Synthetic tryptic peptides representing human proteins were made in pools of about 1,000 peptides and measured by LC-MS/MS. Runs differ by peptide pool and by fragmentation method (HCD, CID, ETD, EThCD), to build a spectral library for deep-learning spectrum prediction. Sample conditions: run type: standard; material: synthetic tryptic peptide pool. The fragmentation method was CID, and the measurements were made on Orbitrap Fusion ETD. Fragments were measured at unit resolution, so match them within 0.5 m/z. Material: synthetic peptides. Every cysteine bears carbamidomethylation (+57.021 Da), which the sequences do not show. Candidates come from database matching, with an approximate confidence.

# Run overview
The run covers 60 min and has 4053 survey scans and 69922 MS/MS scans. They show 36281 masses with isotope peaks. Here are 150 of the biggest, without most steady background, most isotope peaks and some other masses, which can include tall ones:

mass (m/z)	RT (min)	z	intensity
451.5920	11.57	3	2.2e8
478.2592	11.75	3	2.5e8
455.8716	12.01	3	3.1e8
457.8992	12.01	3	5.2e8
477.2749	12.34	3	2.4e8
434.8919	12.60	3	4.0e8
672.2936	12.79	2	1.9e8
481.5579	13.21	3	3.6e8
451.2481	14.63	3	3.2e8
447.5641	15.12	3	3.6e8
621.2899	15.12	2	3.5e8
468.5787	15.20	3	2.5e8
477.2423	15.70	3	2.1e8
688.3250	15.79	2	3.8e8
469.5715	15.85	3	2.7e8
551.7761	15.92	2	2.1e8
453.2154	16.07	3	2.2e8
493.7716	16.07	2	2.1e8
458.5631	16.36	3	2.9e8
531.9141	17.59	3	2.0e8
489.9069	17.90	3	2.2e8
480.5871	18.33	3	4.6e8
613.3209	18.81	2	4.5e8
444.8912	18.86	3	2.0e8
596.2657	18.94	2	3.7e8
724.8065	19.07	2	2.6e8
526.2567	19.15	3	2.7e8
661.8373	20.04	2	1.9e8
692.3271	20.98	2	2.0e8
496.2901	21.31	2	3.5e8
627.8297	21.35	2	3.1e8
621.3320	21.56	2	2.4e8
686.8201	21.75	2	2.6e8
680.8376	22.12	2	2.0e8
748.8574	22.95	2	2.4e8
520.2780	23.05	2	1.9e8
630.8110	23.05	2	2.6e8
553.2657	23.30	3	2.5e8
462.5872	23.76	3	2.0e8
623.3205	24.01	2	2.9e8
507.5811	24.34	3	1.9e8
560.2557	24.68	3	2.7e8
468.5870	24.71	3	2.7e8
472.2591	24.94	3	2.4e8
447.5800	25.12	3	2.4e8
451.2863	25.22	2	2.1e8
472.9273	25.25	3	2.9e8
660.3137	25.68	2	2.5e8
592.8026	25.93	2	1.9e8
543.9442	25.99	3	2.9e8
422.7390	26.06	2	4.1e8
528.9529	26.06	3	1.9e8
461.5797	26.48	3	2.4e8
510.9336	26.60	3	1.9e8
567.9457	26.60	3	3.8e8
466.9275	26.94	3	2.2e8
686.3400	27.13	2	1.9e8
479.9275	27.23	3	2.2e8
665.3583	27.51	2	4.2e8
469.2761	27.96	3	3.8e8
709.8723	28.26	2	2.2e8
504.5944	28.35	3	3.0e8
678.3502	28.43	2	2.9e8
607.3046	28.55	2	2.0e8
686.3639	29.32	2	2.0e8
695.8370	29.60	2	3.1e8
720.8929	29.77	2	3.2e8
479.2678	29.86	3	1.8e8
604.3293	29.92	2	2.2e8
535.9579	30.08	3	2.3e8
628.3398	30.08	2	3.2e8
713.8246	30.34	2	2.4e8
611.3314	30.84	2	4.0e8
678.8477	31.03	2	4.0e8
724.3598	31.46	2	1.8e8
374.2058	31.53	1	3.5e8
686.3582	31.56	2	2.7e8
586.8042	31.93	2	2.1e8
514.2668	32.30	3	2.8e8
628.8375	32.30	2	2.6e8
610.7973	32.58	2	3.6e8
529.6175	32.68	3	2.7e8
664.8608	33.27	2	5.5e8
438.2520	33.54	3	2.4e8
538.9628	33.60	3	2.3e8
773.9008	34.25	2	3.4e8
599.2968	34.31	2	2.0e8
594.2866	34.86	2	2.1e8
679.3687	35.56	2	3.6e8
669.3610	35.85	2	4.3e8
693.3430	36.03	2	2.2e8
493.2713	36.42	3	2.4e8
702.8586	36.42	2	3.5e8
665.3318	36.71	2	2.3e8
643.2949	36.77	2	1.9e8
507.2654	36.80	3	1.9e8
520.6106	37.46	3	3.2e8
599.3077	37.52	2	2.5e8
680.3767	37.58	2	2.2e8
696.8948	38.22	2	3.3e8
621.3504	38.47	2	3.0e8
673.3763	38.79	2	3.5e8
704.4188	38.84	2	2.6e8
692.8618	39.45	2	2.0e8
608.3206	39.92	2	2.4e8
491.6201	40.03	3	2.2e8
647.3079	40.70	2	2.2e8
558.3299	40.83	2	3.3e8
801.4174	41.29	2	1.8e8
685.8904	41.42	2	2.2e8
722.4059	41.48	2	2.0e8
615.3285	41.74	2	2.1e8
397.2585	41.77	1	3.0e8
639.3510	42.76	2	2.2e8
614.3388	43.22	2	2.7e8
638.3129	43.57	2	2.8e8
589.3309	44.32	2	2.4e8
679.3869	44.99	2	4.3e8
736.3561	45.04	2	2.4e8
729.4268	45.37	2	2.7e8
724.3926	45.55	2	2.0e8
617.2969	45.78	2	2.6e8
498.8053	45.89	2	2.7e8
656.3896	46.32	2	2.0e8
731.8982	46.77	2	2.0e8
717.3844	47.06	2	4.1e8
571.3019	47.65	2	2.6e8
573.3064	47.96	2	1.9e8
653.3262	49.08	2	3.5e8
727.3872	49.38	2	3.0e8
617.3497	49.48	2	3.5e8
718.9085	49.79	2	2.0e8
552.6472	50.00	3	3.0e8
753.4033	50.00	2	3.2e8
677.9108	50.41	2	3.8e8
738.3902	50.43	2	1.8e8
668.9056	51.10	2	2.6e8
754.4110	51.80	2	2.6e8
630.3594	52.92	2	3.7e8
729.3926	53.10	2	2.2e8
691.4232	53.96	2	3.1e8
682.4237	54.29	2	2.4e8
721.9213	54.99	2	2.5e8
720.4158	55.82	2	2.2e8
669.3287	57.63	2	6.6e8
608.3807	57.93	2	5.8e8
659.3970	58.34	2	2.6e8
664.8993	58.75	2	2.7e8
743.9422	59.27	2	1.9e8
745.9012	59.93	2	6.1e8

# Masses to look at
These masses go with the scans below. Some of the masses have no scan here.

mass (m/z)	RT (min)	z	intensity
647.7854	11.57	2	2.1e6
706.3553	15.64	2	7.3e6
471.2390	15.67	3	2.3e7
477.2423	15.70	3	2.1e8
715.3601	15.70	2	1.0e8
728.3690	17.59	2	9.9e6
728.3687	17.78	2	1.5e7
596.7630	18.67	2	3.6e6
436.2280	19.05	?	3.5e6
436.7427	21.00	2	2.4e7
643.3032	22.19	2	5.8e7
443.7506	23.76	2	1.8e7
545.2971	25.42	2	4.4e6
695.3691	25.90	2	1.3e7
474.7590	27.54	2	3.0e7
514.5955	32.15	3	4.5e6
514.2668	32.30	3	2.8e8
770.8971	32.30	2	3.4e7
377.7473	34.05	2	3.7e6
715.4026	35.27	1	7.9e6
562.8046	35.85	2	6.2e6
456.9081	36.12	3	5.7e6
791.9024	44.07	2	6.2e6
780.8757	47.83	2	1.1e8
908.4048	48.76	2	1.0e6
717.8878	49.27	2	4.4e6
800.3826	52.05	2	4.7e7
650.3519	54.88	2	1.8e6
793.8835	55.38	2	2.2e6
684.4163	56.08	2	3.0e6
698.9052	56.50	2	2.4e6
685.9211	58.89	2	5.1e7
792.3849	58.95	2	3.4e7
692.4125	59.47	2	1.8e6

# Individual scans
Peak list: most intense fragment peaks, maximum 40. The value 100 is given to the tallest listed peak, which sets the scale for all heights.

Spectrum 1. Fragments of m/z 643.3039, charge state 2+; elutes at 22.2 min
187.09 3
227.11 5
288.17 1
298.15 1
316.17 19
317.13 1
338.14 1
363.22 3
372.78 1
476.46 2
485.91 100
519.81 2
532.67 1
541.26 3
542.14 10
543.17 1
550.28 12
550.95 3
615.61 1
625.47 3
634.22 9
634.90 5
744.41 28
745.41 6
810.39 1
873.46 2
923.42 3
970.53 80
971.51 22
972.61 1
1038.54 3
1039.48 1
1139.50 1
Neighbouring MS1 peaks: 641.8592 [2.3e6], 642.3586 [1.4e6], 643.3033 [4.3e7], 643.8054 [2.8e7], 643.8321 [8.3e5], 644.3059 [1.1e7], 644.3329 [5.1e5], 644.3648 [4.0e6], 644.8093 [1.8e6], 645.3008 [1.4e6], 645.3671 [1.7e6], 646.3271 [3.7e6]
Peak labels: 363.22 -> y3 +SEK, 476.46 -> y4 +L, 744.41 -> y7 +PGN, 970.53 -> y9 +PE, 485.91 -> y9++, 550.28 -> y10++ +E, 187.09 -> b2 +DA, 316.17 -> b3 +E, 542.14 -> b5 +PE, 810.39 -> b8 +PGN, 923.42 -> b9 +L, 1139.50 -> b11 +SE, 541.26 -> y10-H2O++, 298.15 -> b3-H2O, 288.17 -> a3, 634.22 -> precursor-H2O++, 543.17 -> b5 isotope, 745.41 -> y7 isotope, 971.51 -> y9 isotope
Proposed peptide: DAEPEPGNLSEK (0.99)

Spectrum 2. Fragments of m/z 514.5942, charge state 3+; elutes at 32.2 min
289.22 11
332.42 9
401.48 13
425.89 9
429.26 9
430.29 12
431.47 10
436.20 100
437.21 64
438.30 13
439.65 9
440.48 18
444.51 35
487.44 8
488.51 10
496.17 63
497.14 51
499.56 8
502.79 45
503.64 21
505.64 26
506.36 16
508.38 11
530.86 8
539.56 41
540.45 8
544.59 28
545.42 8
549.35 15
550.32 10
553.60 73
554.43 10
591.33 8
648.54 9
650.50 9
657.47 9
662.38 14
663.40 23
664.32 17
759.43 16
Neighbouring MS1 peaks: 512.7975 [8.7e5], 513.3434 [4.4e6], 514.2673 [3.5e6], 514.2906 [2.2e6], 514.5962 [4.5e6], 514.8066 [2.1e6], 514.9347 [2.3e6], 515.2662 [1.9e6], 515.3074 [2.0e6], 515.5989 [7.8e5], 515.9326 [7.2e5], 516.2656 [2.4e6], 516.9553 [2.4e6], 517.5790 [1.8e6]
Peak labels: 289.22 -> y2 +NR, 436.20 -> y3 +F, 549.35 -> y4 +I, 664.32 -> y5 +N[Deamidated], 657.47 -> y11++, 591.33 -> b5, 662.38 -> b6 +A, 439.65 -> b8++ +SE, 553.60 -> b10++ +N[Deamidated]I
Proposed peptide: LDKYAASEN[Deamidated]IFNR (0.90)

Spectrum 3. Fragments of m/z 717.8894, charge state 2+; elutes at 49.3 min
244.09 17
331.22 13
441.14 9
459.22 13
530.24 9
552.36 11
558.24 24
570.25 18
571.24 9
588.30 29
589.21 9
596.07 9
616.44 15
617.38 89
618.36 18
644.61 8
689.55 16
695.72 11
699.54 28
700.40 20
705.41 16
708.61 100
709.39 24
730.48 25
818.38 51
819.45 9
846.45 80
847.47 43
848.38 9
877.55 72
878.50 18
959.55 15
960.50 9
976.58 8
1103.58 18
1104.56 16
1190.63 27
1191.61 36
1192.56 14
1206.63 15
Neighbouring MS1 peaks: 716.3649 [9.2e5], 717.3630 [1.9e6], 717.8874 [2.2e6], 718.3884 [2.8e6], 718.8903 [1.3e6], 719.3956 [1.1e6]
Peak labels: 244.09 -> y2 +PK, 617.38 -> y5 +PLY, 730.48 -> y6 +I, 877.55 -> y7 +F, 976.58 -> y8 +V, 1206.63 -> y10 +DD, 459.22 -> b4, 558.24 -> b5 +V, 705.41 -> b6 +F, 818.38 -> b7 +I, 1191.61 -> b10 +PLY, 959.55 -> y8-NH3, 441.14 -> b4-H2O, 530.24 -> a5, 708.61 -> precursor-H2O++, 618.36 -> y5 isotope, 819.45 -> b7 isotope, 878.50 -> y7 isotope, 960.50 -> y8-NH3 isotope, 1192.56 -> b10 isotope
Proposed peptide: VEDDVFIPLYPK (0.90)

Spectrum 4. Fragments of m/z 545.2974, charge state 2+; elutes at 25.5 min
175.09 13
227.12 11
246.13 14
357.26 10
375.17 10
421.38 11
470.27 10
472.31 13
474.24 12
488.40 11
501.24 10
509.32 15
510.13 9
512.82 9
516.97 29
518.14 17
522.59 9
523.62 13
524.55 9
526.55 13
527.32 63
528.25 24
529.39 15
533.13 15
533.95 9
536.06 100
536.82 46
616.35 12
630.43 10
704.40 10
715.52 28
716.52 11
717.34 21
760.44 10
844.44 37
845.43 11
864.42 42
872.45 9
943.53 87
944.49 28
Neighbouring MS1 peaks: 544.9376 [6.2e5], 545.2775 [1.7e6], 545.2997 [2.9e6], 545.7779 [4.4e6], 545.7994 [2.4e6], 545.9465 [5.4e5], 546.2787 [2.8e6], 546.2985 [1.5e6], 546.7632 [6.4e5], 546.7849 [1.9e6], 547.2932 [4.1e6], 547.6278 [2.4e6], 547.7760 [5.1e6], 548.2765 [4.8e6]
Peak labels: 246.13 -> y2 +VQ, 375.17 -> y3 +E, 474.24 -> y4 +V, 616.35 -> b6, 715.52 -> b7 +V, 844.44 -> b8 +E, 943.53 -> b9 +V, 470.27 -> b5-NH3, 536.06 -> precursor-H2O++, 716.52 -> b7 isotope, 845.43 -> b8 isotope
Proposed peptide: KLSASEVEVQ (0.70)

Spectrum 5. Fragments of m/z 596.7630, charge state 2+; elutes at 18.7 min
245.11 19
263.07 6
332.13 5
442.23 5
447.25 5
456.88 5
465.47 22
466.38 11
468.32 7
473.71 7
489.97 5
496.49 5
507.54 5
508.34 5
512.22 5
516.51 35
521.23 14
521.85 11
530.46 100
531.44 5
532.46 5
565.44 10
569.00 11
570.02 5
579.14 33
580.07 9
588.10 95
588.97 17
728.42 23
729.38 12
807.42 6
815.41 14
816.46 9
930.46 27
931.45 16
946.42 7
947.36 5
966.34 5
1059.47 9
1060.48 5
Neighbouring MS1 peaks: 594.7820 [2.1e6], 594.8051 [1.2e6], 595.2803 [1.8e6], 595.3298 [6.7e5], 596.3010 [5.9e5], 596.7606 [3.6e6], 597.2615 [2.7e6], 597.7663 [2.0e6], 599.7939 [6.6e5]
Peak labels: 263.07 -> y2 +ED, 966.34 -> y9, 508.34 -> b5, 565.44 -> b6 +G, 728.42 -> b7 +Y, 815.41 -> b8 +S, 930.46 -> b9 +D, 1059.47 -> b10 +E, 530.46 -> b10++, 245.11 -> y2-H2O, 447.25 -> y4-H2O, 588.10 -> precursor-H2O++, 729.38 -> b7 isotope, 816.46 -> b8 isotope, 931.45 -> b9 isotope, 1060.48 -> b10 isotope
Proposed peptide: IIHGSGYSDED (0.99)

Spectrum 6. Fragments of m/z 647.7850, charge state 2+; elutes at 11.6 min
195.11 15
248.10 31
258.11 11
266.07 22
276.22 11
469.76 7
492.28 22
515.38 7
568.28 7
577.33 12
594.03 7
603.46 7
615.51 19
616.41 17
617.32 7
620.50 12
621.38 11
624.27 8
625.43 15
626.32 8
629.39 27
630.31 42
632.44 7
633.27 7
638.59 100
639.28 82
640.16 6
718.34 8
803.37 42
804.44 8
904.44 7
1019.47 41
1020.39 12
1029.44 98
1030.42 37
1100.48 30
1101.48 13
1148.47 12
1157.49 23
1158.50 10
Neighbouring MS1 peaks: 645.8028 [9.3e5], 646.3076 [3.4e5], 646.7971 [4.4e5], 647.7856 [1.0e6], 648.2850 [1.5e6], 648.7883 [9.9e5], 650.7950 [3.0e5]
Peak labels: 276.22 -> y2 +EK, 577.33 -> y5 +GED, 803.37 -> y7 +PE, 1029.44 -> y9 +PE, 515.38 -> y9++, 1100.48 -> y10 +A, 1157.49 -> y11 +G, 195.11 -> b2 +HG, 266.07 -> b3 +A, 492.28 -> b5 +PE, 718.34 -> b7 +PE, 904.44 -> b9 +GE, 1019.47 -> b10 +D, 1148.47 -> b11 +E, 258.11 -> y2-H2O, 248.10 -> b3-H2O, 638.59 -> precursor-H2O++, 804.44 -> y7 isotope, 1020.39 -> b10 isotope, 1030.42 -> y9 isotope, 1101.48 -> y10 isotope, 1158.50 -> y11 isotope
Proposed peptide: HGAPEPEGEDEK (0.99)

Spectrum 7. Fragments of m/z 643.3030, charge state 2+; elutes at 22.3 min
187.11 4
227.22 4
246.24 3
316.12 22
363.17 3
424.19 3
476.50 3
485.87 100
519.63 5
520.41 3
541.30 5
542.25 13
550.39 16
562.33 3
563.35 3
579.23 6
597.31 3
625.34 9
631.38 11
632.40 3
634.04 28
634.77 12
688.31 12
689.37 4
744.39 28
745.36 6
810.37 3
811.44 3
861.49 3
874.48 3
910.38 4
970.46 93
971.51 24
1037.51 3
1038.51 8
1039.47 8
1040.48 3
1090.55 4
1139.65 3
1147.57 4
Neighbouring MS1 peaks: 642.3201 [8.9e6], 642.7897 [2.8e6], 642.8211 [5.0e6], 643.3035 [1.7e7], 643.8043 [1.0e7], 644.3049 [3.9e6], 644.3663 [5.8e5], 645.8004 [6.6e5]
Same precursor as scan 1 and at about the same time. The peaks in common include scan 1's b3, b5, b8, y3, y7, y9, y9++ and y10++.
Peak labels: 363.17 -> y3 +SEK, 744.39 -> y7, 970.46 -> y9 +PE, 485.87 -> y9++, 550.39 -> y10++ +E, 187.11 -> b2 +DA, 316.12 -> b3 +E, 542.25 -> b5 +PE, 810.37 -> b8 +PGN, 541.30 -> y10-H2O++, 634.04 -> precursor-H2O++, 745.36 -> y7 isotope, 971.51 -> y9 isotope
Proposed peptide: DAEPEPGNLSEK (0.99)

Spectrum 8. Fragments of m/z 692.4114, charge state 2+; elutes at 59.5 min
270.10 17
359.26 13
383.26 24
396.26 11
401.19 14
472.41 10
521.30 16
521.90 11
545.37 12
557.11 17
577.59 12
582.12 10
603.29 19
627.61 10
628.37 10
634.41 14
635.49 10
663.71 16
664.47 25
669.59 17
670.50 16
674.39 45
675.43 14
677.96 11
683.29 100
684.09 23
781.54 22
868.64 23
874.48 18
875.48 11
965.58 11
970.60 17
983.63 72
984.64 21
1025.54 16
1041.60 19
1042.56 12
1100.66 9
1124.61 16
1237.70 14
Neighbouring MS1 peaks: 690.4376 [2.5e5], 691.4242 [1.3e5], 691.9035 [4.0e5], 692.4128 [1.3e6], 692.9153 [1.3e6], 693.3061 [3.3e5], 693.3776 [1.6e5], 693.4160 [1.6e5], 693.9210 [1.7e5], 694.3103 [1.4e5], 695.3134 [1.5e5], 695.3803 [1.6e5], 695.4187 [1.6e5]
Peak labels: 359.26 -> y3 +VIK, 472.41 -> y4 +L, 781.54 -> y7 +PVL, 868.64 -> y8 +S, 983.63 -> y9 +D, 401.19 -> b4, 603.29 -> b6 +DS, 1025.54 -> b10, 1124.61 -> b11 +V, 1237.70 -> b12 +I, 965.58 -> y9-H2O, 270.10 -> b3-H2O, 383.26 -> b4-H2O, 683.29 -> precursor-H2O++, 984.64 -> y9 isotope
Proposed peptide: [Acetyl]-SASLDSPVLLVIK (0.90)

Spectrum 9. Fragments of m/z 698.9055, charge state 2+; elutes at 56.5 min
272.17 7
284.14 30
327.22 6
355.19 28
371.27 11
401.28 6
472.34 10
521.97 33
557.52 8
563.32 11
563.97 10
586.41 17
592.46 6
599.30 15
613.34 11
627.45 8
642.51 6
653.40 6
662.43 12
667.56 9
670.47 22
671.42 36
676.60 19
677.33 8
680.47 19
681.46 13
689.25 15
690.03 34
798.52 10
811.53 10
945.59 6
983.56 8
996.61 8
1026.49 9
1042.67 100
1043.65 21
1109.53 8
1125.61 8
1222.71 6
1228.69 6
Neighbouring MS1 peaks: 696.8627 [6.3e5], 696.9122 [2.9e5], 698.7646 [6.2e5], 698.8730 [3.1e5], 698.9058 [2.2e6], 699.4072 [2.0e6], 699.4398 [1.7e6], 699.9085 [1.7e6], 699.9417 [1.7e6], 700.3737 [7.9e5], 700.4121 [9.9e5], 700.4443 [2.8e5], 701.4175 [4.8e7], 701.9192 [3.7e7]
Peak labels: 401.28 -> y3 +IIR, 472.34 -> y4 +A, 586.41 -> y5 +N, 798.52 -> y7 +VI, 945.59 -> y8 +F, 1042.67 -> y9 +P, 521.97 -> y9++, 557.52 -> y10++ +A, 1228.69 -> y11 +D, 284.14 -> b3 +[Delta:H(2)C(2)]-AAD, 355.19 -> b4 +A, 599.30 -> b6 +PF, 811.53 -> b8 +VI, 996.61 -> b10 +NA, 1109.53 -> b11 +I, 1222.71 -> b12 +I, 327.22 -> a4, 690.03 -> precursor-H2O++, 1043.65 -> y9 isotope
Proposed peptide: [Delta:H(2)C(2)]-AADAPFVINAIIR (0.85)

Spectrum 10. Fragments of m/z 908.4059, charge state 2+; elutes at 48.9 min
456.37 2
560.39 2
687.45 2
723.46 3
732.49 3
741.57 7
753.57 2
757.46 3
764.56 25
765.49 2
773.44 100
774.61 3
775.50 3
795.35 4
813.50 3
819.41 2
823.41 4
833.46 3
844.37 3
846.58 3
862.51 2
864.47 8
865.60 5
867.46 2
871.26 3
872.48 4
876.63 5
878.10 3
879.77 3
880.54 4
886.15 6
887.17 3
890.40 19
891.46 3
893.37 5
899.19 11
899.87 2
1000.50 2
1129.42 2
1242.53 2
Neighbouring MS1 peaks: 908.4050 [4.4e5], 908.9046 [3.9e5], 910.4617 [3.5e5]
Peak labels: none made
Proposed peptide: none found

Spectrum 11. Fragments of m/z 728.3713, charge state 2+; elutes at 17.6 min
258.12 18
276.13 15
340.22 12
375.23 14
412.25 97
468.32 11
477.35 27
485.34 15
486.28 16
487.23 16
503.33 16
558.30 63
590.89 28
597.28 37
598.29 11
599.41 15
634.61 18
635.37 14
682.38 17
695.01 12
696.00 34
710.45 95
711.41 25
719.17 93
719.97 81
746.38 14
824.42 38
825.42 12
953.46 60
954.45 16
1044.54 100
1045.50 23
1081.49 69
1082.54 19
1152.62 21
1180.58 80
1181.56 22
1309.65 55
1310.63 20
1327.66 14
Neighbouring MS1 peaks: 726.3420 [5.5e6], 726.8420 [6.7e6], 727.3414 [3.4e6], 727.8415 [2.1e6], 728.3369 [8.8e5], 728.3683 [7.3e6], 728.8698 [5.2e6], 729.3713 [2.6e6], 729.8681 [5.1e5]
Peak labels: 276.13 -> y2 +EK, 375.23 -> y3 +V, 503.33 -> y4 +Q, 746.38 -> y6 +NE, 1044.54 -> y9 +GQI, 412.25 -> b4, 597.28 -> b6 +GQ, 710.45 -> b7 +I, 824.42 -> b8 +N, 953.46 -> b9 +E, 477.35 -> b9++, 1081.49 -> b10 +Q, 1180.58 -> b11 +V, 590.89 -> b11++, 1309.65 -> b12 +E, 258.12 -> y2-H2O, 486.28 -> y4-NH3, 682.38 -> a7, 1152.62 -> a11, 485.34 -> y4-H2O or y8-H2O++, 719.17 -> precursor-H2O++, 598.29 -> b6 isotope, 711.41 -> b7 isotope, 825.42 -> b8 isotope, 954.45 -> b9 isotope, 1045.50 -> y9 isotope, 1082.54 -> b10 isotope, 1181.56 -> b11 isotope, 1310.63 -> b12 isotope
Proposed peptide: [Delta:H(2)C(2)]-RGGDGQINEQVEK (0.85)

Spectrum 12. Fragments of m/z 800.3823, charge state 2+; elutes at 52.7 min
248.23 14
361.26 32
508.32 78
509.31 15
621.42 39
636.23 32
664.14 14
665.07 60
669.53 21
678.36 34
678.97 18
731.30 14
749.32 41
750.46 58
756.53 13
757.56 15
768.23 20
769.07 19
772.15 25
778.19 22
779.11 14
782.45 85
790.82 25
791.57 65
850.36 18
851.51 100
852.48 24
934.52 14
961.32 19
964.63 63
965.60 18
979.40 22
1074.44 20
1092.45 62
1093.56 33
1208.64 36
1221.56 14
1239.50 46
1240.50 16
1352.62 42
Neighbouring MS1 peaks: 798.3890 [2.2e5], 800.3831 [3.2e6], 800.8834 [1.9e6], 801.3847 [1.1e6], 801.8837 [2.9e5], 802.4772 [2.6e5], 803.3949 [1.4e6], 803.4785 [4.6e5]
Peak labels: 248.23 -> y2 +TK, 361.26 -> y3 +I, 508.32 -> y4 +F, 621.42 -> y5 +L, 750.46 -> y6 +E, 851.51 -> y7 +T, 964.63 -> y8 +L, 1208.64 -> y10 +DE, 678.36 -> y11++ +M[Oxidation], 636.23 -> b5, 749.32 -> b6 +L, 850.36 -> b7 +T, 979.40 -> b8 +E, 1092.45 -> b9 +L, 1239.50 -> b10 +F, 1352.62 -> b11 +I, 669.53 -> y11-H2O++, 731.30 -> b6-H2O, 961.32 -> b8-H2O, 1074.44 -> b9-H2O, 1221.56 -> b10-H2O, 791.57 -> precursor-H2O++, 509.31 -> y4 isotope, 852.48 -> y7 isotope, 965.60 -> y8 isotope, 1240.50 -> b10 isotope
Proposed peptide: DEM[Oxidation]DELTELFITK (0.99)

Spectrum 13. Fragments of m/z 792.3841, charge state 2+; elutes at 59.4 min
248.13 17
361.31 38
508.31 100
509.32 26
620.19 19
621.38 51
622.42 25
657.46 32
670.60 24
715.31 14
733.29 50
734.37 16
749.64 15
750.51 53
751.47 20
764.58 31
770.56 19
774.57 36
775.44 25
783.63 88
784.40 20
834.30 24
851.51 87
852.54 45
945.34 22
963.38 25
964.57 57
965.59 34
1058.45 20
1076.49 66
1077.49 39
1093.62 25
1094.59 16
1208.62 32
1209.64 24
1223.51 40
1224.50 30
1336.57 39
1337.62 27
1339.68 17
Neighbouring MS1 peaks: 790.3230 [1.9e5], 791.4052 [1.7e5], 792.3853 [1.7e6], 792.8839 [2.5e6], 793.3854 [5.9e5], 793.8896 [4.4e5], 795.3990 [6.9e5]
Relative to scan 12, this peptide measures about 16.00 Da lighter. Recurring here: scan 12's y2, y3, y4, y5, y6, y7, y8 and y10. Shifted by that mass: scan 12's b5 to 620.19, b6 to 733.29, b7 to 834.30, b8 to 963.38, b9 to 1076.49.
Peak labels: 248.13 -> y2 +TK, 361.31 -> y3 +I, 508.31 -> y4 +F, 621.38 -> y5 +L, 750.51 -> y6 +E, 851.51 -> y7 +T, 964.57 -> y8 +L, 1093.62 -> y9 +E, 1208.62 -> y10 +D, 1339.68 -> y11 +M, 670.60 -> y11++, 620.19 -> b5, 733.29 -> b6 +L, 834.30 -> b7 +T, 963.38 -> b8 +E, 1076.49 -> b9 +L, 1223.51 -> b10 +F, 1336.57 -> b11 +I, 715.31 -> b6-H2O, 945.34 -> b8-H2O, 1058.45 -> b9-H2O, 783.63 -> precursor-H2O++, 509.32 -> y4 isotope, 622.42 -> y5 isotope, 734.37 -> b6 isotope, 751.47 -> y6 isotope, 852.54 -> y7 isotope, 965.59 -> y8 isotope, 1077.49 -> b9 isotope, 1094.59 -> y9 isotope, 1209.64 -> y10 isotope, 1224.50 -> b10 isotope, 1337.62 -> b11 isotope
Proposed peptide: DEMDELTELFITK (0.99)

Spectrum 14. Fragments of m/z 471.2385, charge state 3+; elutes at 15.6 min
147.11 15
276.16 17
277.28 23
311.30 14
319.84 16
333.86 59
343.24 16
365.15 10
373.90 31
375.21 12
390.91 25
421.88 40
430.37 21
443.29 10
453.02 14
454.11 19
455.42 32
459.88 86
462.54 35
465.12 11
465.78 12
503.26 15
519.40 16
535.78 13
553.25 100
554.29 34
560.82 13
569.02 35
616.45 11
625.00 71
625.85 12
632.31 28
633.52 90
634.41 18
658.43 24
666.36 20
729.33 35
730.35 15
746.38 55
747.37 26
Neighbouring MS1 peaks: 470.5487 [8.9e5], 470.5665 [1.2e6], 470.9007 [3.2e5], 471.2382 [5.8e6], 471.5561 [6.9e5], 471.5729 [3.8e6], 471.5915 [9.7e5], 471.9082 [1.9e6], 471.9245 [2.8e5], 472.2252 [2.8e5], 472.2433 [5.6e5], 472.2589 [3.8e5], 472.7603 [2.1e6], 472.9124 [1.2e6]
Compared with scan 11, the neutral mass is about 44.03 Da lighter. Shared peaks include that scan's y2, y3, y4 and y6. Moved by the same mass, divided by the ion's charge: that scan's b6 to 553.25, b7 to 666.36, b9++ to 455.42, b11++ to 569.02.
Peak labels: 147.11 -> y1 +K, 276.16 -> y2 +E, 375.21 -> y3 +V, 503.26 -> y4 +Q, 632.31 -> y5 +E, 746.38 -> y6 +N, 373.90 -> y6++, 430.37 -> y7++ +I, 553.25 -> b6, 277.28 -> b6++, 666.36 -> b7 +I, 333.86 -> b7++, 390.91 -> b8++ +N, 455.42 -> b9++ +E, 519.40 -> b10++ +Q, 569.02 -> b11++ +V, 633.52 -> b12++ +E, 554.29 -> b6 isotope, 747.37 -> y6 isotope
Proposed peptide: RGGD[Dehydrated]GQINEQVEK (0.75)

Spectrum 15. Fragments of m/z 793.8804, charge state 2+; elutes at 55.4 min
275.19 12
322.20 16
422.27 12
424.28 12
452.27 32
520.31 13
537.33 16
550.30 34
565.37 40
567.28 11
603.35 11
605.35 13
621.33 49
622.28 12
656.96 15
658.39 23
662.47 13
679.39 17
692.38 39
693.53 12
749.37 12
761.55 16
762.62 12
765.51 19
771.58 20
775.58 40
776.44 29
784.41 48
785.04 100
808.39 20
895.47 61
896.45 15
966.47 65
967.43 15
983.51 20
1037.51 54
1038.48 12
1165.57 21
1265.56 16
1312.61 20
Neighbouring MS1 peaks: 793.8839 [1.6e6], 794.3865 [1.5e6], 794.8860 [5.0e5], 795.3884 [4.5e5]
Peak labels: 322.20 -> y2 +FR, 679.39 -> y5 +EDI, 808.39 -> y6 +E, 895.47 -> y7 +S, 966.47 -> y8 +A, 1037.51 -> y9 +A, 1165.57 -> y10 +Q, 1312.61 -> y11 +F, 656.96 -> y11++, 275.19 -> b2 +[Delta:H(2)C(2)]-TF, 422.27 -> b3 +F, 621.33 -> b5 +QA, 692.38 -> b6 +A, 1265.56 -> b11, 603.35 -> b5-H2O, 550.30 -> y4 or b4, 785.04 -> precursor-H2O++, 622.28 -> b5 isotope, 693.53 -> b6 isotope, 896.45 -> y7 isotope, 967.43 -> y8 isotope, 1038.48 -> y9 isotope
Proposed peptide: [Delta:H(2)C(2)]-TFFQAASEEDIFR (0.75)

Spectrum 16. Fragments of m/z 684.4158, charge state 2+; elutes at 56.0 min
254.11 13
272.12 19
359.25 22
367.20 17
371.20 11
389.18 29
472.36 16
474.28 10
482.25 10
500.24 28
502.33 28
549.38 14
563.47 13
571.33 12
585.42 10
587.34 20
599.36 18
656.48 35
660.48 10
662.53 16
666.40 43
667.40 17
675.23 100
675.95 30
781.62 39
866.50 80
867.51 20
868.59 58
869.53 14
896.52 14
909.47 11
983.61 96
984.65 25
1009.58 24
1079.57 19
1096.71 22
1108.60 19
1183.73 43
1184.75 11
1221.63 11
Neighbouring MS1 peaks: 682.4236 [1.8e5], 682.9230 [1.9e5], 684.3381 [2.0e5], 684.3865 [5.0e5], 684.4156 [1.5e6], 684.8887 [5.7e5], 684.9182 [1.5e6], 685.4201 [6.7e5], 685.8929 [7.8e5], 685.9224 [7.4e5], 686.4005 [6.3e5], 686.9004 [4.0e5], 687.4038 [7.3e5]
Compared with scan 8, the neutral mass is about 15.99 Da lighter. Shared peaks include that scan's y3, y4, y7, y8 and y9. Moved by the same mass: that scan's b6 to 587.34, b10 to 1009.58, b11 to 1108.60, b12 to 1221.63.
Peak labels: 359.25 -> y3 +VIK, 472.36 -> y4 +L, 585.42 -> y5 +L, 781.62 -> y7 +PV, 868.59 -> y8 +S, 983.61 -> y9 +D, 1096.71 -> y10 +L, 1183.73 -> y11 +S, 272.12 -> b3 +[Delta:H(2)C(2)]-SAS, 500.24 -> b5 +LD, 587.34 -> b6 +S, 896.52 -> b9 +PVL, 1009.58 -> b10 +L, 1108.60 -> b11 +V, 1221.63 -> b12 +I, 254.11 -> b3-H2O, 367.20 -> b4-H2O, 482.25 -> b5-H2O, 666.40 -> b7-H2O, 675.23 -> precursor-H2O++, 667.40 -> b7-H2O isotope, 869.53 -> y8 isotope, 984.65 -> y9 isotope, 1184.75 -> y11 isotope
Proposed peptide: [Delta:H(2)C(2)]-SASLDSPVLLVIK (0.75)

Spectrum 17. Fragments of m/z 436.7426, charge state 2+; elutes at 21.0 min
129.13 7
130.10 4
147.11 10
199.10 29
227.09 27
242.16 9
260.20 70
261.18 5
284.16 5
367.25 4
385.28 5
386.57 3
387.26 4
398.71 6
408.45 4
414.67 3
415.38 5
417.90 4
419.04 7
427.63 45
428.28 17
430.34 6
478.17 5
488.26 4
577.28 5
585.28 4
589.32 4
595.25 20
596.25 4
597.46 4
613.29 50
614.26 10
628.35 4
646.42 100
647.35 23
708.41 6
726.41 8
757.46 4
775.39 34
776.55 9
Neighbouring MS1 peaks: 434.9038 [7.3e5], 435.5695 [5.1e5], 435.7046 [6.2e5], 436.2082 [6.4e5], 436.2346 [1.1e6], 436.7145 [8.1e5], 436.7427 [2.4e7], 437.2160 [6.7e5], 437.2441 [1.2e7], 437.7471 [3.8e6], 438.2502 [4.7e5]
Peak labels: 147.11 -> y1 +K, 260.20 -> y2 +I, 488.26 -> y4 +VE, 589.32 -> y5 +T, 646.42 -> y6 +G, 775.39 -> y7 +E, 227.09 -> b2 +PE, 284.16 -> b3 +G, 385.28 -> b4 +T, 613.29 -> b6 +VE, 726.41 -> b7 +I, 129.13 -> y1-H2O, 242.16 -> y2-H2O, 628.35 -> y6-H2O, 757.46 -> y7-H2O, 367.25 -> b4-H2O, 595.25 -> b6-H2O, 708.41 -> b7-H2O, 199.10 -> a2, 585.28 -> a6, 427.63 -> precursor-H2O++, 596.25 -> b6-H2O isotope, 614.26 -> b6 isotope, 647.35 -> y6 isotope, 776.55 -> y7 isotope
Proposed peptide: PEGTVEIK (0.99)

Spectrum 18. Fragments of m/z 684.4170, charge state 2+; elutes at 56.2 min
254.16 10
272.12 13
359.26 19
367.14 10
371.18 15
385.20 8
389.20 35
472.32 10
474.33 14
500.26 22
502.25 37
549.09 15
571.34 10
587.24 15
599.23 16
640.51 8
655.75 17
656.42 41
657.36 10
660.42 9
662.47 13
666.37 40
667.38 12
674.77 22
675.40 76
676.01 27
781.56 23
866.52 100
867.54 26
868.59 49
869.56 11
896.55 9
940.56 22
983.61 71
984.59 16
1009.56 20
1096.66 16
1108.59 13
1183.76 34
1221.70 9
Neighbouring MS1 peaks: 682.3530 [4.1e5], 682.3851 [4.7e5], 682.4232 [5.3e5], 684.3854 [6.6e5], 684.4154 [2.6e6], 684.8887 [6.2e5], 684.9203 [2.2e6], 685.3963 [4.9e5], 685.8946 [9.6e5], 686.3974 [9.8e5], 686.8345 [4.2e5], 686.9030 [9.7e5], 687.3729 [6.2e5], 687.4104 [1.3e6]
Relative to scan 8, this peptide measures about 15.99 Da lighter. The peaks in common include that scan's y3, y4, y7, y8 and y9. Moved by the same mass: scan 8's b4 to 385.20, b6 to 587.24, b10 to 1009.56, b11 to 1108.59, b12 to 1221.70.
Peak labels: 359.26 -> y3 +VIK, 472.32 -> y4 +L, 781.56 -> y7 +PVL, 868.59 -> y8 +S, 983.61 -> y9 +D, 1096.66 -> y10 +L, 549.09 -> y10++, 1183.76 -> y11 +S, 272.12 -> b3 +[Delta:H(2)C(2)]-SAS, 385.20 -> b4 +L, 500.26 -> b5 +D, 587.24 -> b6 +S, 896.55 -> b9 +PVL, 1009.56 -> b10 +L, 1108.59 -> b11 +V, 1221.70 -> b12 +I, 254.16 -> b3-H2O, 367.14 -> b4-H2O, 666.37 -> b7-H2O, 675.40 -> precursor-H2O++, 667.38 -> b7-H2O isotope, 869.56 -> y8 isotope, 984.59 -> y9 isotope
Proposed peptide: [Delta:H(2)C(2)]-SASLDSPVLLVIK (0.80)

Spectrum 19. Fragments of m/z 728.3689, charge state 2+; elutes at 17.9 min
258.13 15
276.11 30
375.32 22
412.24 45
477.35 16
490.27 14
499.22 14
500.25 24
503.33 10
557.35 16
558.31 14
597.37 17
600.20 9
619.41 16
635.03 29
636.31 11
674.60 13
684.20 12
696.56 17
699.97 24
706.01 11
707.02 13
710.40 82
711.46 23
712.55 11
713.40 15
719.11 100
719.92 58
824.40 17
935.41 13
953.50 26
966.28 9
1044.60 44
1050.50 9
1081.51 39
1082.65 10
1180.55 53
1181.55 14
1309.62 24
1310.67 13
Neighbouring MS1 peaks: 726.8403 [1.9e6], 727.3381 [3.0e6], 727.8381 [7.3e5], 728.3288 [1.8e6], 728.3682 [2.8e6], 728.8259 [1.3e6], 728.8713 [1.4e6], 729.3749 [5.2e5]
Same precursor as scan 11 and at about the same time. Recurring here: that scan's b9++, b10, b11, b12, y2, y3, y4 and y9.
Peak labels: 276.11 -> y2 +EK, 375.32 -> y3 +V, 503.33 -> y4 +Q, 1044.60 -> y9, 412.24 -> b4, 597.37 -> b6 +GQ, 710.40 -> b7 +I, 824.40 -> b8 +N, 953.50 -> b9 +E, 477.35 -> b9++, 1081.51 -> b10 +Q, 1180.55 -> b11 +V, 1309.62 -> b12 +E, 258.13 -> y2-H2O, 935.41 -> b9-H2O, 719.11 -> precursor-H2O++, 711.46 -> b7 isotope, 1082.65 -> b10 isotope, 1181.55 -> b11 isotope, 1310.67 -> b12 isotope
Proposed peptide: [Delta:H(2)C(2)]-RGGDGQINEQVEK (0.80)

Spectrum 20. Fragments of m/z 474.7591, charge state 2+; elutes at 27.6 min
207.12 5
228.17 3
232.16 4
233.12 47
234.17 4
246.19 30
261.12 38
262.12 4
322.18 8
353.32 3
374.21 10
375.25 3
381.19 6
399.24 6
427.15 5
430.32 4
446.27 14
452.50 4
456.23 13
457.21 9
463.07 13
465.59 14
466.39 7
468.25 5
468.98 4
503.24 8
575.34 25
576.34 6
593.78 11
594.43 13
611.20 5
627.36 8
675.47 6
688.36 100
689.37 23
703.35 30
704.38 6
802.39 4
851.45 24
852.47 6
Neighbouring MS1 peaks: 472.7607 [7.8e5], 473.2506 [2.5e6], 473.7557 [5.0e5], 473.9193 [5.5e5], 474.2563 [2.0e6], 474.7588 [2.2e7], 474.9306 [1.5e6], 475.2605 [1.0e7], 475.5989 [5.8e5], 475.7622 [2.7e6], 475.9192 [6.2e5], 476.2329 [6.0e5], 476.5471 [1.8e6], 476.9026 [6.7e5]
Peak labels: 246.19 -> y2 +VK, 375.25 -> y3 +E, 446.27 -> y4 +A, 575.34 -> y5 +E, 688.36 -> y6 +I, 851.45 -> y7 +Y, 261.12 -> b2 +PY, 374.21 -> b3 +I, 503.24 -> b4 +E, 703.35 -> b6 +AE, 802.39 -> b7 +V, 228.17 -> y2-H2O, 233.12 -> a2, 465.59 -> precursor-H2O++, 576.34 -> y5 isotope, 689.37 -> y6 isotope, 704.38 -> b6 isotope, 852.47 -> y7 isotope
Proposed peptide: PYIEAEVK (0.99)

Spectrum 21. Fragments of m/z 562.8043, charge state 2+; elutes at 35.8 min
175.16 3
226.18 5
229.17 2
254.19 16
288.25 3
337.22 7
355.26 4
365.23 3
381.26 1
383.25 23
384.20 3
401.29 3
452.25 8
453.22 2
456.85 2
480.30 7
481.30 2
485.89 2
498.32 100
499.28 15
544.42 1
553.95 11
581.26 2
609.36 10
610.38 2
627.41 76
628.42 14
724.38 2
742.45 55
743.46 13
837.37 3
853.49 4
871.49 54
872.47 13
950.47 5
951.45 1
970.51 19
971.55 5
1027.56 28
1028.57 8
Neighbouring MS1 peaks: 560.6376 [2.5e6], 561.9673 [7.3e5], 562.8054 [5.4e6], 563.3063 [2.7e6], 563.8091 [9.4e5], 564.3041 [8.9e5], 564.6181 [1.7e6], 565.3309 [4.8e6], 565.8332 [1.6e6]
Peak labels: 175.16 -> y1 +R, 288.25 -> y2 +L, 401.29 -> y3 +L, 627.41 -> y5 +EP, 742.45 -> y6 +D, 871.49 -> y7 +E, 970.51 -> y8 +V, 1027.56 -> y9 +G, 254.19 -> b3 +PGV, 383.25 -> b4 +E, 837.37 -> b8, 950.47 -> b9 +L, 853.49 -> y7-H2O, 365.23 -> b4-H2O, 226.18 -> a3, 355.26 -> a4, 498.32 -> y4 or b5, 609.36 -> y5-H2O or b6-H2O, 553.95 -> precursor-H2O++, 628.42 -> y5 isotope, 743.46 -> y6 isotope, 872.47 -> y7 isotope, 951.45 -> b9 isotope, 971.55 -> y8 isotope, 1028.57 -> y9 isotope
Proposed peptide: PGVEDEPLLR (0.99)

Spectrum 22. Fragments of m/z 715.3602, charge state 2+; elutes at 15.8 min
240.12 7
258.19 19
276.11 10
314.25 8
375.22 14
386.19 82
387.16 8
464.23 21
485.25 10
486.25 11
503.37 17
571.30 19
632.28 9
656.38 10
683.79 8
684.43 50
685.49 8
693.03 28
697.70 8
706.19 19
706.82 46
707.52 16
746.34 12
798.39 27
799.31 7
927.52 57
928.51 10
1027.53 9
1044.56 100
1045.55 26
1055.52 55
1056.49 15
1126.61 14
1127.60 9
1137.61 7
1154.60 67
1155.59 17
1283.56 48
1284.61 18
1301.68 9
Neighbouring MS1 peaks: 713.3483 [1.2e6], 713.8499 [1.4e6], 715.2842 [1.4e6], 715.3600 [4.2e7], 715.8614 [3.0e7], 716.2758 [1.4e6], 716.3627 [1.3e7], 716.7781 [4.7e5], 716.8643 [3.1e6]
Relative to scan 11, this peptide measures about 26.02 Da lighter. Shared peaks include scan 11's y2, y3, y4, y6 and y9. Moved by the same mass: that scan's b4 to 386.19, b6 to 571.30, b7 to 684.43, b8 to 798.39, b9 to 927.52.
Peak labels: 276.11 -> y2 +EK, 375.22 -> y3 +V, 503.37 -> y4 +Q, 632.28 -> y5 +E, 746.34 -> y6 +N, 1044.56 -> y9 +GQI, 386.19 -> b4, 571.30 -> b6 +GQ, 684.43 -> b7 +I, 798.39 -> b8 +N, 927.52 -> b9 +E, 464.23 -> b9++, 1055.52 -> b10 +Q, 1154.60 -> b11 +V, 1283.56 -> b12 +E, 258.19 -> y2-H2O, 486.25 -> y4-NH3, 1137.61 -> b11-NH3, 656.38 -> a7, 1126.61 -> a11, 485.25 -> y4-H2O or y8-H2O++, 1027.53 -> y9-NH3 or a10, 706.82 -> precursor-H2O++, 387.16 -> b4 isotope, 685.49 -> b7 isotope, 799.31 -> b8 isotope, 928.51 -> b9 isotope, 1045.55 -> y9 isotope, 1056.49 -> b10 isotope, 1155.59 -> b11 isotope, 1284.61 -> b12 isotope
Proposed peptide: RGGDGQINEQVEK (0.99)

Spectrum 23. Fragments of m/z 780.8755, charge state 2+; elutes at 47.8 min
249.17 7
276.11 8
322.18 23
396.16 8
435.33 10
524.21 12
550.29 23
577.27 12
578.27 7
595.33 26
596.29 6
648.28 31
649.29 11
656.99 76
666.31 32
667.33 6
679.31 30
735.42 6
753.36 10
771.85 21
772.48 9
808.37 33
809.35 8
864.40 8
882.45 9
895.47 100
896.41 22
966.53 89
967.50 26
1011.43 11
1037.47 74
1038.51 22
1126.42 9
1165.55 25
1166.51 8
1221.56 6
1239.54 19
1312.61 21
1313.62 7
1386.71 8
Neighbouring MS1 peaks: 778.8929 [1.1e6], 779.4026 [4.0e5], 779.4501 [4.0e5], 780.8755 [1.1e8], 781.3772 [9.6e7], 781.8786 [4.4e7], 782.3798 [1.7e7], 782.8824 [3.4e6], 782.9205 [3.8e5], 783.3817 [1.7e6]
Peak labels: 322.18 -> y2 +FR, 435.33 -> y3 +I, 550.29 -> y4 +D, 679.31 -> y5 +E, 808.37 -> y6 +E, 895.47 -> y7 +S, 966.53 -> y8 +A, 1037.47 -> y9 +A, 1165.55 -> y10 +Q, 1312.61 -> y11 +F, 656.99 -> y11++, 249.17 -> b2 +TF, 396.16 -> b3 +F, 524.21 -> b4 +Q, 595.33 -> b5 +A, 666.31 -> b6 +A, 753.36 -> b7 +S, 882.45 -> b8 +E, 1011.43 -> b9 +E, 1126.42 -> b10 +D, 1239.54 -> b11 +I, 1386.71 -> b12 +F, 577.27 -> b5-H2O, 648.28 -> b6-H2O, 735.42 -> b7-H2O, 864.40 -> b8-H2O, 1221.56 -> b11-H2O, 771.85 -> precursor-H2O++, 596.29 -> b5 isotope, 667.33 -> b6 isotope, 809.35 -> y6 isotope, 896.41 -> y7 isotope, 967.50 -> y8 isotope, 1038.51 -> y9 isotope, 1166.51 -> y10 isotope, 1313.62 -> y11 isotope
Proposed peptide: TFFQAASEEDIFR (0.99)

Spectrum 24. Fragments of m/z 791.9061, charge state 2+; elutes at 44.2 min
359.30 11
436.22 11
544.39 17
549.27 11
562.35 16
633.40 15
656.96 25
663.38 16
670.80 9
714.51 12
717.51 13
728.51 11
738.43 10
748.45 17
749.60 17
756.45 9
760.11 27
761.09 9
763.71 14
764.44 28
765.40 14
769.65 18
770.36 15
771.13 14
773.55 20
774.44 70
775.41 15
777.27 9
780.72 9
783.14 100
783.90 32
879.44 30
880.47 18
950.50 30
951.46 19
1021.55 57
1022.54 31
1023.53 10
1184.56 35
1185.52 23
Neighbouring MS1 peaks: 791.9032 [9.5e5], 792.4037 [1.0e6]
Peak labels: 436.22 -> y3 +FNR, 549.27 -> y4 +I, 663.38 -> y5 +N, 879.44 -> y7 +SE, 950.50 -> y8 +A, 1021.55 -> y9 +A, 1184.56 -> y10 +Y, 656.96 -> y11++ +K, 714.51 -> y12++ +D, 562.35 -> b4, 633.40 -> b5 +A, 544.39 -> b4-H2O, 774.44 -> b7-NH3 or y6-H2O, 783.14 -> precursor-H2O++, 880.47 -> y7 isotope, 951.46 -> y8 isotope, 1022.54 -> y9 isotope, 1185.52 -> y10 isotope
Proposed peptide: [Acetyl]-LDKYAASENIFNR (0.90)

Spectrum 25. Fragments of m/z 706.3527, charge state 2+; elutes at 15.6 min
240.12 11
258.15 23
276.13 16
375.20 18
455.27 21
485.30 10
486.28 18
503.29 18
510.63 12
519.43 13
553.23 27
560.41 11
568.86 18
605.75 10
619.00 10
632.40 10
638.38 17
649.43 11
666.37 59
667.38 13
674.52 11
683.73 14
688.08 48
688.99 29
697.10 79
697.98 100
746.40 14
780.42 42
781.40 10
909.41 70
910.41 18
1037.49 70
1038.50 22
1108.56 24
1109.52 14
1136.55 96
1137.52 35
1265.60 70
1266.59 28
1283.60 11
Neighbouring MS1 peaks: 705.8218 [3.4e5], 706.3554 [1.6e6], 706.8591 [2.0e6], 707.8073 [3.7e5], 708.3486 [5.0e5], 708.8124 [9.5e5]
Relative to scan 22, this peptide measures about 18.01 Da lighter. The peaks in common include that scan's y2, y3, y4, y5 and y6. Shifted by that mass, divided by the ion's charge: scan 22's b6 to 553.23, b7 to 666.37, b8 to 780.42, b9 to 909.41, b9++ to 455.27.
Peak labels: 276.13 -> y2 +EK, 375.20 -> y3 +V, 503.29 -> y4 +Q, 632.40 -> y5 +E, 746.40 -> y6 +N, 553.23 -> b6, 666.37 -> b7 +I, 780.42 -> b8 +N, 909.41 -> b9 +E, 455.27 -> b9++, 1037.49 -> b10 +Q, 519.43 -> b10++, 1136.55 -> b11 +V, 568.86 -> b11++, 1265.60 -> b12 +E, 258.15 -> y2-H2O, 486.28 -> y4-NH3, 638.38 -> a7, 1108.56 -> a11, 485.30 -> y4-H2O or y8-H2O++, 697.10 -> precursor-H2O++, 667.38 -> b7 isotope, 781.40 -> b8 isotope, 910.41 -> b9 isotope, 1038.50 -> b10 isotope, 1137.52 -> b11 isotope, 1266.59 -> b12 isotope
Proposed peptide: RGGD[Dehydrated]GQINEQVEK (0.80)

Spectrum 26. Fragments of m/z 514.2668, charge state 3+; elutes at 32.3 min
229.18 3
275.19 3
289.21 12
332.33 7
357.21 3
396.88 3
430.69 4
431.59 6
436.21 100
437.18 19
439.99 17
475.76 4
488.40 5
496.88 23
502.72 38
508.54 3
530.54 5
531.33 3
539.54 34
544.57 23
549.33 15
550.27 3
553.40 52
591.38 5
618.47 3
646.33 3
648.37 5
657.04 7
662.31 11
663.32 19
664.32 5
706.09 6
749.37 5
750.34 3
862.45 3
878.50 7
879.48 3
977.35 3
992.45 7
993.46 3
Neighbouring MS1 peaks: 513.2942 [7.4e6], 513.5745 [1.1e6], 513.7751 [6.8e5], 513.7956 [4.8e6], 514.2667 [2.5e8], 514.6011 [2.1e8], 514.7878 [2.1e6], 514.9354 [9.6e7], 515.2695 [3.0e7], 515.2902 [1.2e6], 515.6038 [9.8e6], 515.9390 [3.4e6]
Relative to scan 2, the neutral mass is about 0.98 Da lighter. The peaks in common include that scan's b5, b6, b8++, b10++, y2, y3, y4 and y11++.
Peak labels: 289.21 -> y2 +NR, 436.21 -> y3 +F, 549.33 -> y4 +I, 275.19 -> y4++, 663.32 -> y5 +N, 396.88 -> y6++ +E, 475.76 -> y8++ +AS, 657.04 -> y11++ +KYA, 229.18 -> b2 +LD, 357.21 -> b3 +K, 591.38 -> b5 +YA, 662.31 -> b6 +A, 749.37 -> b7 +S, 878.50 -> b8 +E, 439.99 -> b8++, 992.45 -> b9 +N, 496.88 -> b9++, 553.40 -> b10++ +I, 646.33 -> y5-NH3, 502.72 -> y9-H2O++ or y9-NH3++, 544.57 -> b10-H2O++ or b10-NH3++, 437.18 -> y3 isotope, 550.27 -> y4 isotope, 664.32 -> y5 isotope, 750.34 -> b7 isotope, 993.46 -> b9 isotope
Proposed peptide: LDKYAASENIFNR (0.99)

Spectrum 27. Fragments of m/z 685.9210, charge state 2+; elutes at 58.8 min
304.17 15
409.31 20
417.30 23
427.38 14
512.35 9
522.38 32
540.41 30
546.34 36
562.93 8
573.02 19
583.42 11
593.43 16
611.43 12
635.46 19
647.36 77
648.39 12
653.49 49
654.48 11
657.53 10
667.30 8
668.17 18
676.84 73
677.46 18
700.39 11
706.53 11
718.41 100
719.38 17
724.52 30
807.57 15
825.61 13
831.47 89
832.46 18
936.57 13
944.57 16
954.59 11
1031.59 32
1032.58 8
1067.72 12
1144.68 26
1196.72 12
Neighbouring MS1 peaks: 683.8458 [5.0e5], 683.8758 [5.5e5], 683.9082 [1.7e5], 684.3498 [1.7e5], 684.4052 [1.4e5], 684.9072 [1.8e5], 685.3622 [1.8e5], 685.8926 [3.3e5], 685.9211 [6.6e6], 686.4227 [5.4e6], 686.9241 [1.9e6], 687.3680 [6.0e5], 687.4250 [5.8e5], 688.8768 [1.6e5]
Peak labels: 304.17 -> y2 +ER, 417.30 -> y3 +I, 546.34 -> y4 +E, 647.36 -> y5 +T, 718.41 -> y6 +A, 831.47 -> y7 +L, 944.57 -> y8 +L, 1031.59 -> y9 +S, 1144.68 -> y10 +L, 573.02 -> y10++, 427.38 -> b4, 540.41 -> b5 +L, 653.49 -> b6 +L, 724.52 -> b7 +A, 825.61 -> b8 +T, 954.59 -> b9 +E, 1067.72 -> b10 +I, 1196.72 -> b11 +E, 700.39 -> y6-H2O, 409.31 -> b4-H2O, 522.38 -> b5-H2O, 635.46 -> b6-H2O, 706.53 -> b7-H2O, 807.57 -> b8-H2O, 936.57 -> b9-H2O, 512.35 -> a5, 676.84 -> precursor-H2O++, 648.39 -> y5 isotope, 654.48 -> b6 isotope, 719.38 -> y6 isotope, 832.46 -> y7 isotope, 1032.58 -> y9 isotope
Proposed peptide: LLLSLLATEIER (0.99)

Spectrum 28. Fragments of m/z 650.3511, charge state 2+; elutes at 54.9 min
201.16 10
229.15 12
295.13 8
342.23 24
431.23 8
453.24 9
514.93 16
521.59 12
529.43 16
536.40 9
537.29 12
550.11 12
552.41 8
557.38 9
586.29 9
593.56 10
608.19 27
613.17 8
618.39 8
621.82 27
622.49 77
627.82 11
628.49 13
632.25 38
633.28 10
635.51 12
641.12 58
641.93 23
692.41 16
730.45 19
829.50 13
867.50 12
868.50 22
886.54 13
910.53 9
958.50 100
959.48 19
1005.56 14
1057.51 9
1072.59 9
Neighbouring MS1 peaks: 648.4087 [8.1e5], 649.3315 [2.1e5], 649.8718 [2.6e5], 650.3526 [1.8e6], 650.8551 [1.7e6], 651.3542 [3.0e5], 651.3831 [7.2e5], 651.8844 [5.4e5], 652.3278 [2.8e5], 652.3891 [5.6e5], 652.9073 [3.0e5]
Peak labels: 295.13 -> y2 +M[Oxidation]E, 608.19 -> y5 +TLV, 958.50 -> y9, 229.15 -> b2 +DL, 342.23 -> b3 +L, 692.41 -> b7, 1005.56 -> b10 +TLV, 201.16 -> a2, 641.12 -> precursor-H2O++, 959.48 -> y9 isotope
Proposed peptide: DLLPGPVTLVM[Oxidation]E (0.60)

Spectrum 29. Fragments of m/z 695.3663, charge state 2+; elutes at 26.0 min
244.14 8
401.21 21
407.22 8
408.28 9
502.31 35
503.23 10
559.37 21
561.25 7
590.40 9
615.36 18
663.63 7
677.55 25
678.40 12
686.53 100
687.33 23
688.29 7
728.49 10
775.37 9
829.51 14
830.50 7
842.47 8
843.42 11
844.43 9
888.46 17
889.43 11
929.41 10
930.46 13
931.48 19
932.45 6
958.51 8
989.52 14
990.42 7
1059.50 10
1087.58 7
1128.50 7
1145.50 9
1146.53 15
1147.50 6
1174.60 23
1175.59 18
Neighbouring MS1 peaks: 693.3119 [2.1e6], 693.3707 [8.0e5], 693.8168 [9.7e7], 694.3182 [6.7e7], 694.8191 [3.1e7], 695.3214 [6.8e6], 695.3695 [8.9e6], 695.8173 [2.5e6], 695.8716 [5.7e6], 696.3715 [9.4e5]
Peak labels: 401.21 -> y3 +PER, 502.31 -> y4 +T, 615.36 -> y5 +L, 728.49 -> y6 +L, 829.51 -> y7 +T, 958.51 -> y8 +E, 1087.58 -> y9 +E, 1174.60 -> y10 +S, 561.25 -> b5, 775.37 -> b7 +TL, 888.46 -> b8 +L, 989.52 -> b9 +T, 686.53 -> precursor-H2O++, 503.23 -> y4 isotope, 830.50 -> y7 isotope, 889.43 -> b8 isotope, 990.42 -> b9 isotope, 1175.59 -> y10 isotope
Proposed peptide: SKSEETLLTPER (0.99)

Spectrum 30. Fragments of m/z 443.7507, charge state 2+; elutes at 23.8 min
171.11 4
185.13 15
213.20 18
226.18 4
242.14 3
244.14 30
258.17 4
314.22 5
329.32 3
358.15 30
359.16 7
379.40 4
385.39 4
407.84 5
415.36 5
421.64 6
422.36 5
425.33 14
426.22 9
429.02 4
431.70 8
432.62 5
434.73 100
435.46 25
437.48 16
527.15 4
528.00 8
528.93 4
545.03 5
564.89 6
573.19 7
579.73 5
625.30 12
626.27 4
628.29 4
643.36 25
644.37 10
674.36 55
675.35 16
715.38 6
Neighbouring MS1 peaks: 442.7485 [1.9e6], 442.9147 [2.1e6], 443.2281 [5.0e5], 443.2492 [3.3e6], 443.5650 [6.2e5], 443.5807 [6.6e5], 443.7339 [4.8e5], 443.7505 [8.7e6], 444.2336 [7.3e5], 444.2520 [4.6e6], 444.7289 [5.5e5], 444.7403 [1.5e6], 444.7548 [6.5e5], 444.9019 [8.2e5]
Peak labels: 244.14 -> y2 +PK, 359.16 -> y3 +D, 573.19 -> y5 +DV, 674.36 -> y6 +T, 213.20 -> b2 +VL, 314.22 -> b3 +T, 643.36 -> b6 +DVD, 226.18 -> y2-H2O, 625.30 -> b6-H2O, 185.13 -> a2, 434.73 -> precursor-H2O++, 626.27 -> b6-H2O isotope, 644.37 -> b6 isotope, 675.35 -> y6 isotope
Proposed peptide: VLTDVDPK (0.98)

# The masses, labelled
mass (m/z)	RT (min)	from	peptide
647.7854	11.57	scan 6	HGAPEPEGEDEK
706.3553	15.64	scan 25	RGGD[Dehydrated]GQINEQVEK (uncertain)
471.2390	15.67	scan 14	RGGD[Dehydrated]GQINEQVEK (uncertain)
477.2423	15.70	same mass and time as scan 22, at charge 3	RGGDGQINEQVEK
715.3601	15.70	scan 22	RGGDGQINEQVEK
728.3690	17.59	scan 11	[Delta:H(2)C(2)]-RGGDGQINEQVEK
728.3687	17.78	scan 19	[Delta:H(2)C(2)]-RGGDGQINEQVEK (uncertain)
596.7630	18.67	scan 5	IIHGSGYSDED
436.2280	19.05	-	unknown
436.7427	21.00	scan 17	PEGTVEIK
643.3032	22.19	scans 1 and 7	DAEPEPGNLSEK
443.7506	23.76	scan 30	VLTDVDPK
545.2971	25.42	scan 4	KLSASEVEVQ (uncertain)
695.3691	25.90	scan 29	SKSEETLLTPER
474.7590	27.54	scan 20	PYIEAEVK
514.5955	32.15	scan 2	LDKYAASEN[Deamidated]IFNR
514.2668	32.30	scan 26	LDKYAASENIFNR
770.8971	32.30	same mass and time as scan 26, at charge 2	LDKYAASENIFNR
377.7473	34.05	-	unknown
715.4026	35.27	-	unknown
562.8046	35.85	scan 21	PGVEDEPLLR
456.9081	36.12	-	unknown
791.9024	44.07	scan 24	[Acetyl]-LDKYAASENIFNR
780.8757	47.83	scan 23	TFFQAASEEDIFR
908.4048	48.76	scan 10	unknown
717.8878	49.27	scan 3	VEDDVFIPLYPK
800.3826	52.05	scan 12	DEM[Oxidation]DELTELFITK
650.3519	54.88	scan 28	DLLPGPVTLVM[Oxidation]E (uncertain)
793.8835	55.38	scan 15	[Delta:H(2)C(2)]-TFFQAASEEDIFR (uncertain)
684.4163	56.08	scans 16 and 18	[Delta:H(2)C(2)]-SASLDSPVLLVIK (uncertain)
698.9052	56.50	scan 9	[Delta:H(2)C(2)]-AADAPFVINAIIR
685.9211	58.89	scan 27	LLLSLLATEIER
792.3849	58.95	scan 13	DEMDELTELFITK
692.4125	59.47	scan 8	[Acetyl]-SASLDSPVLLVIK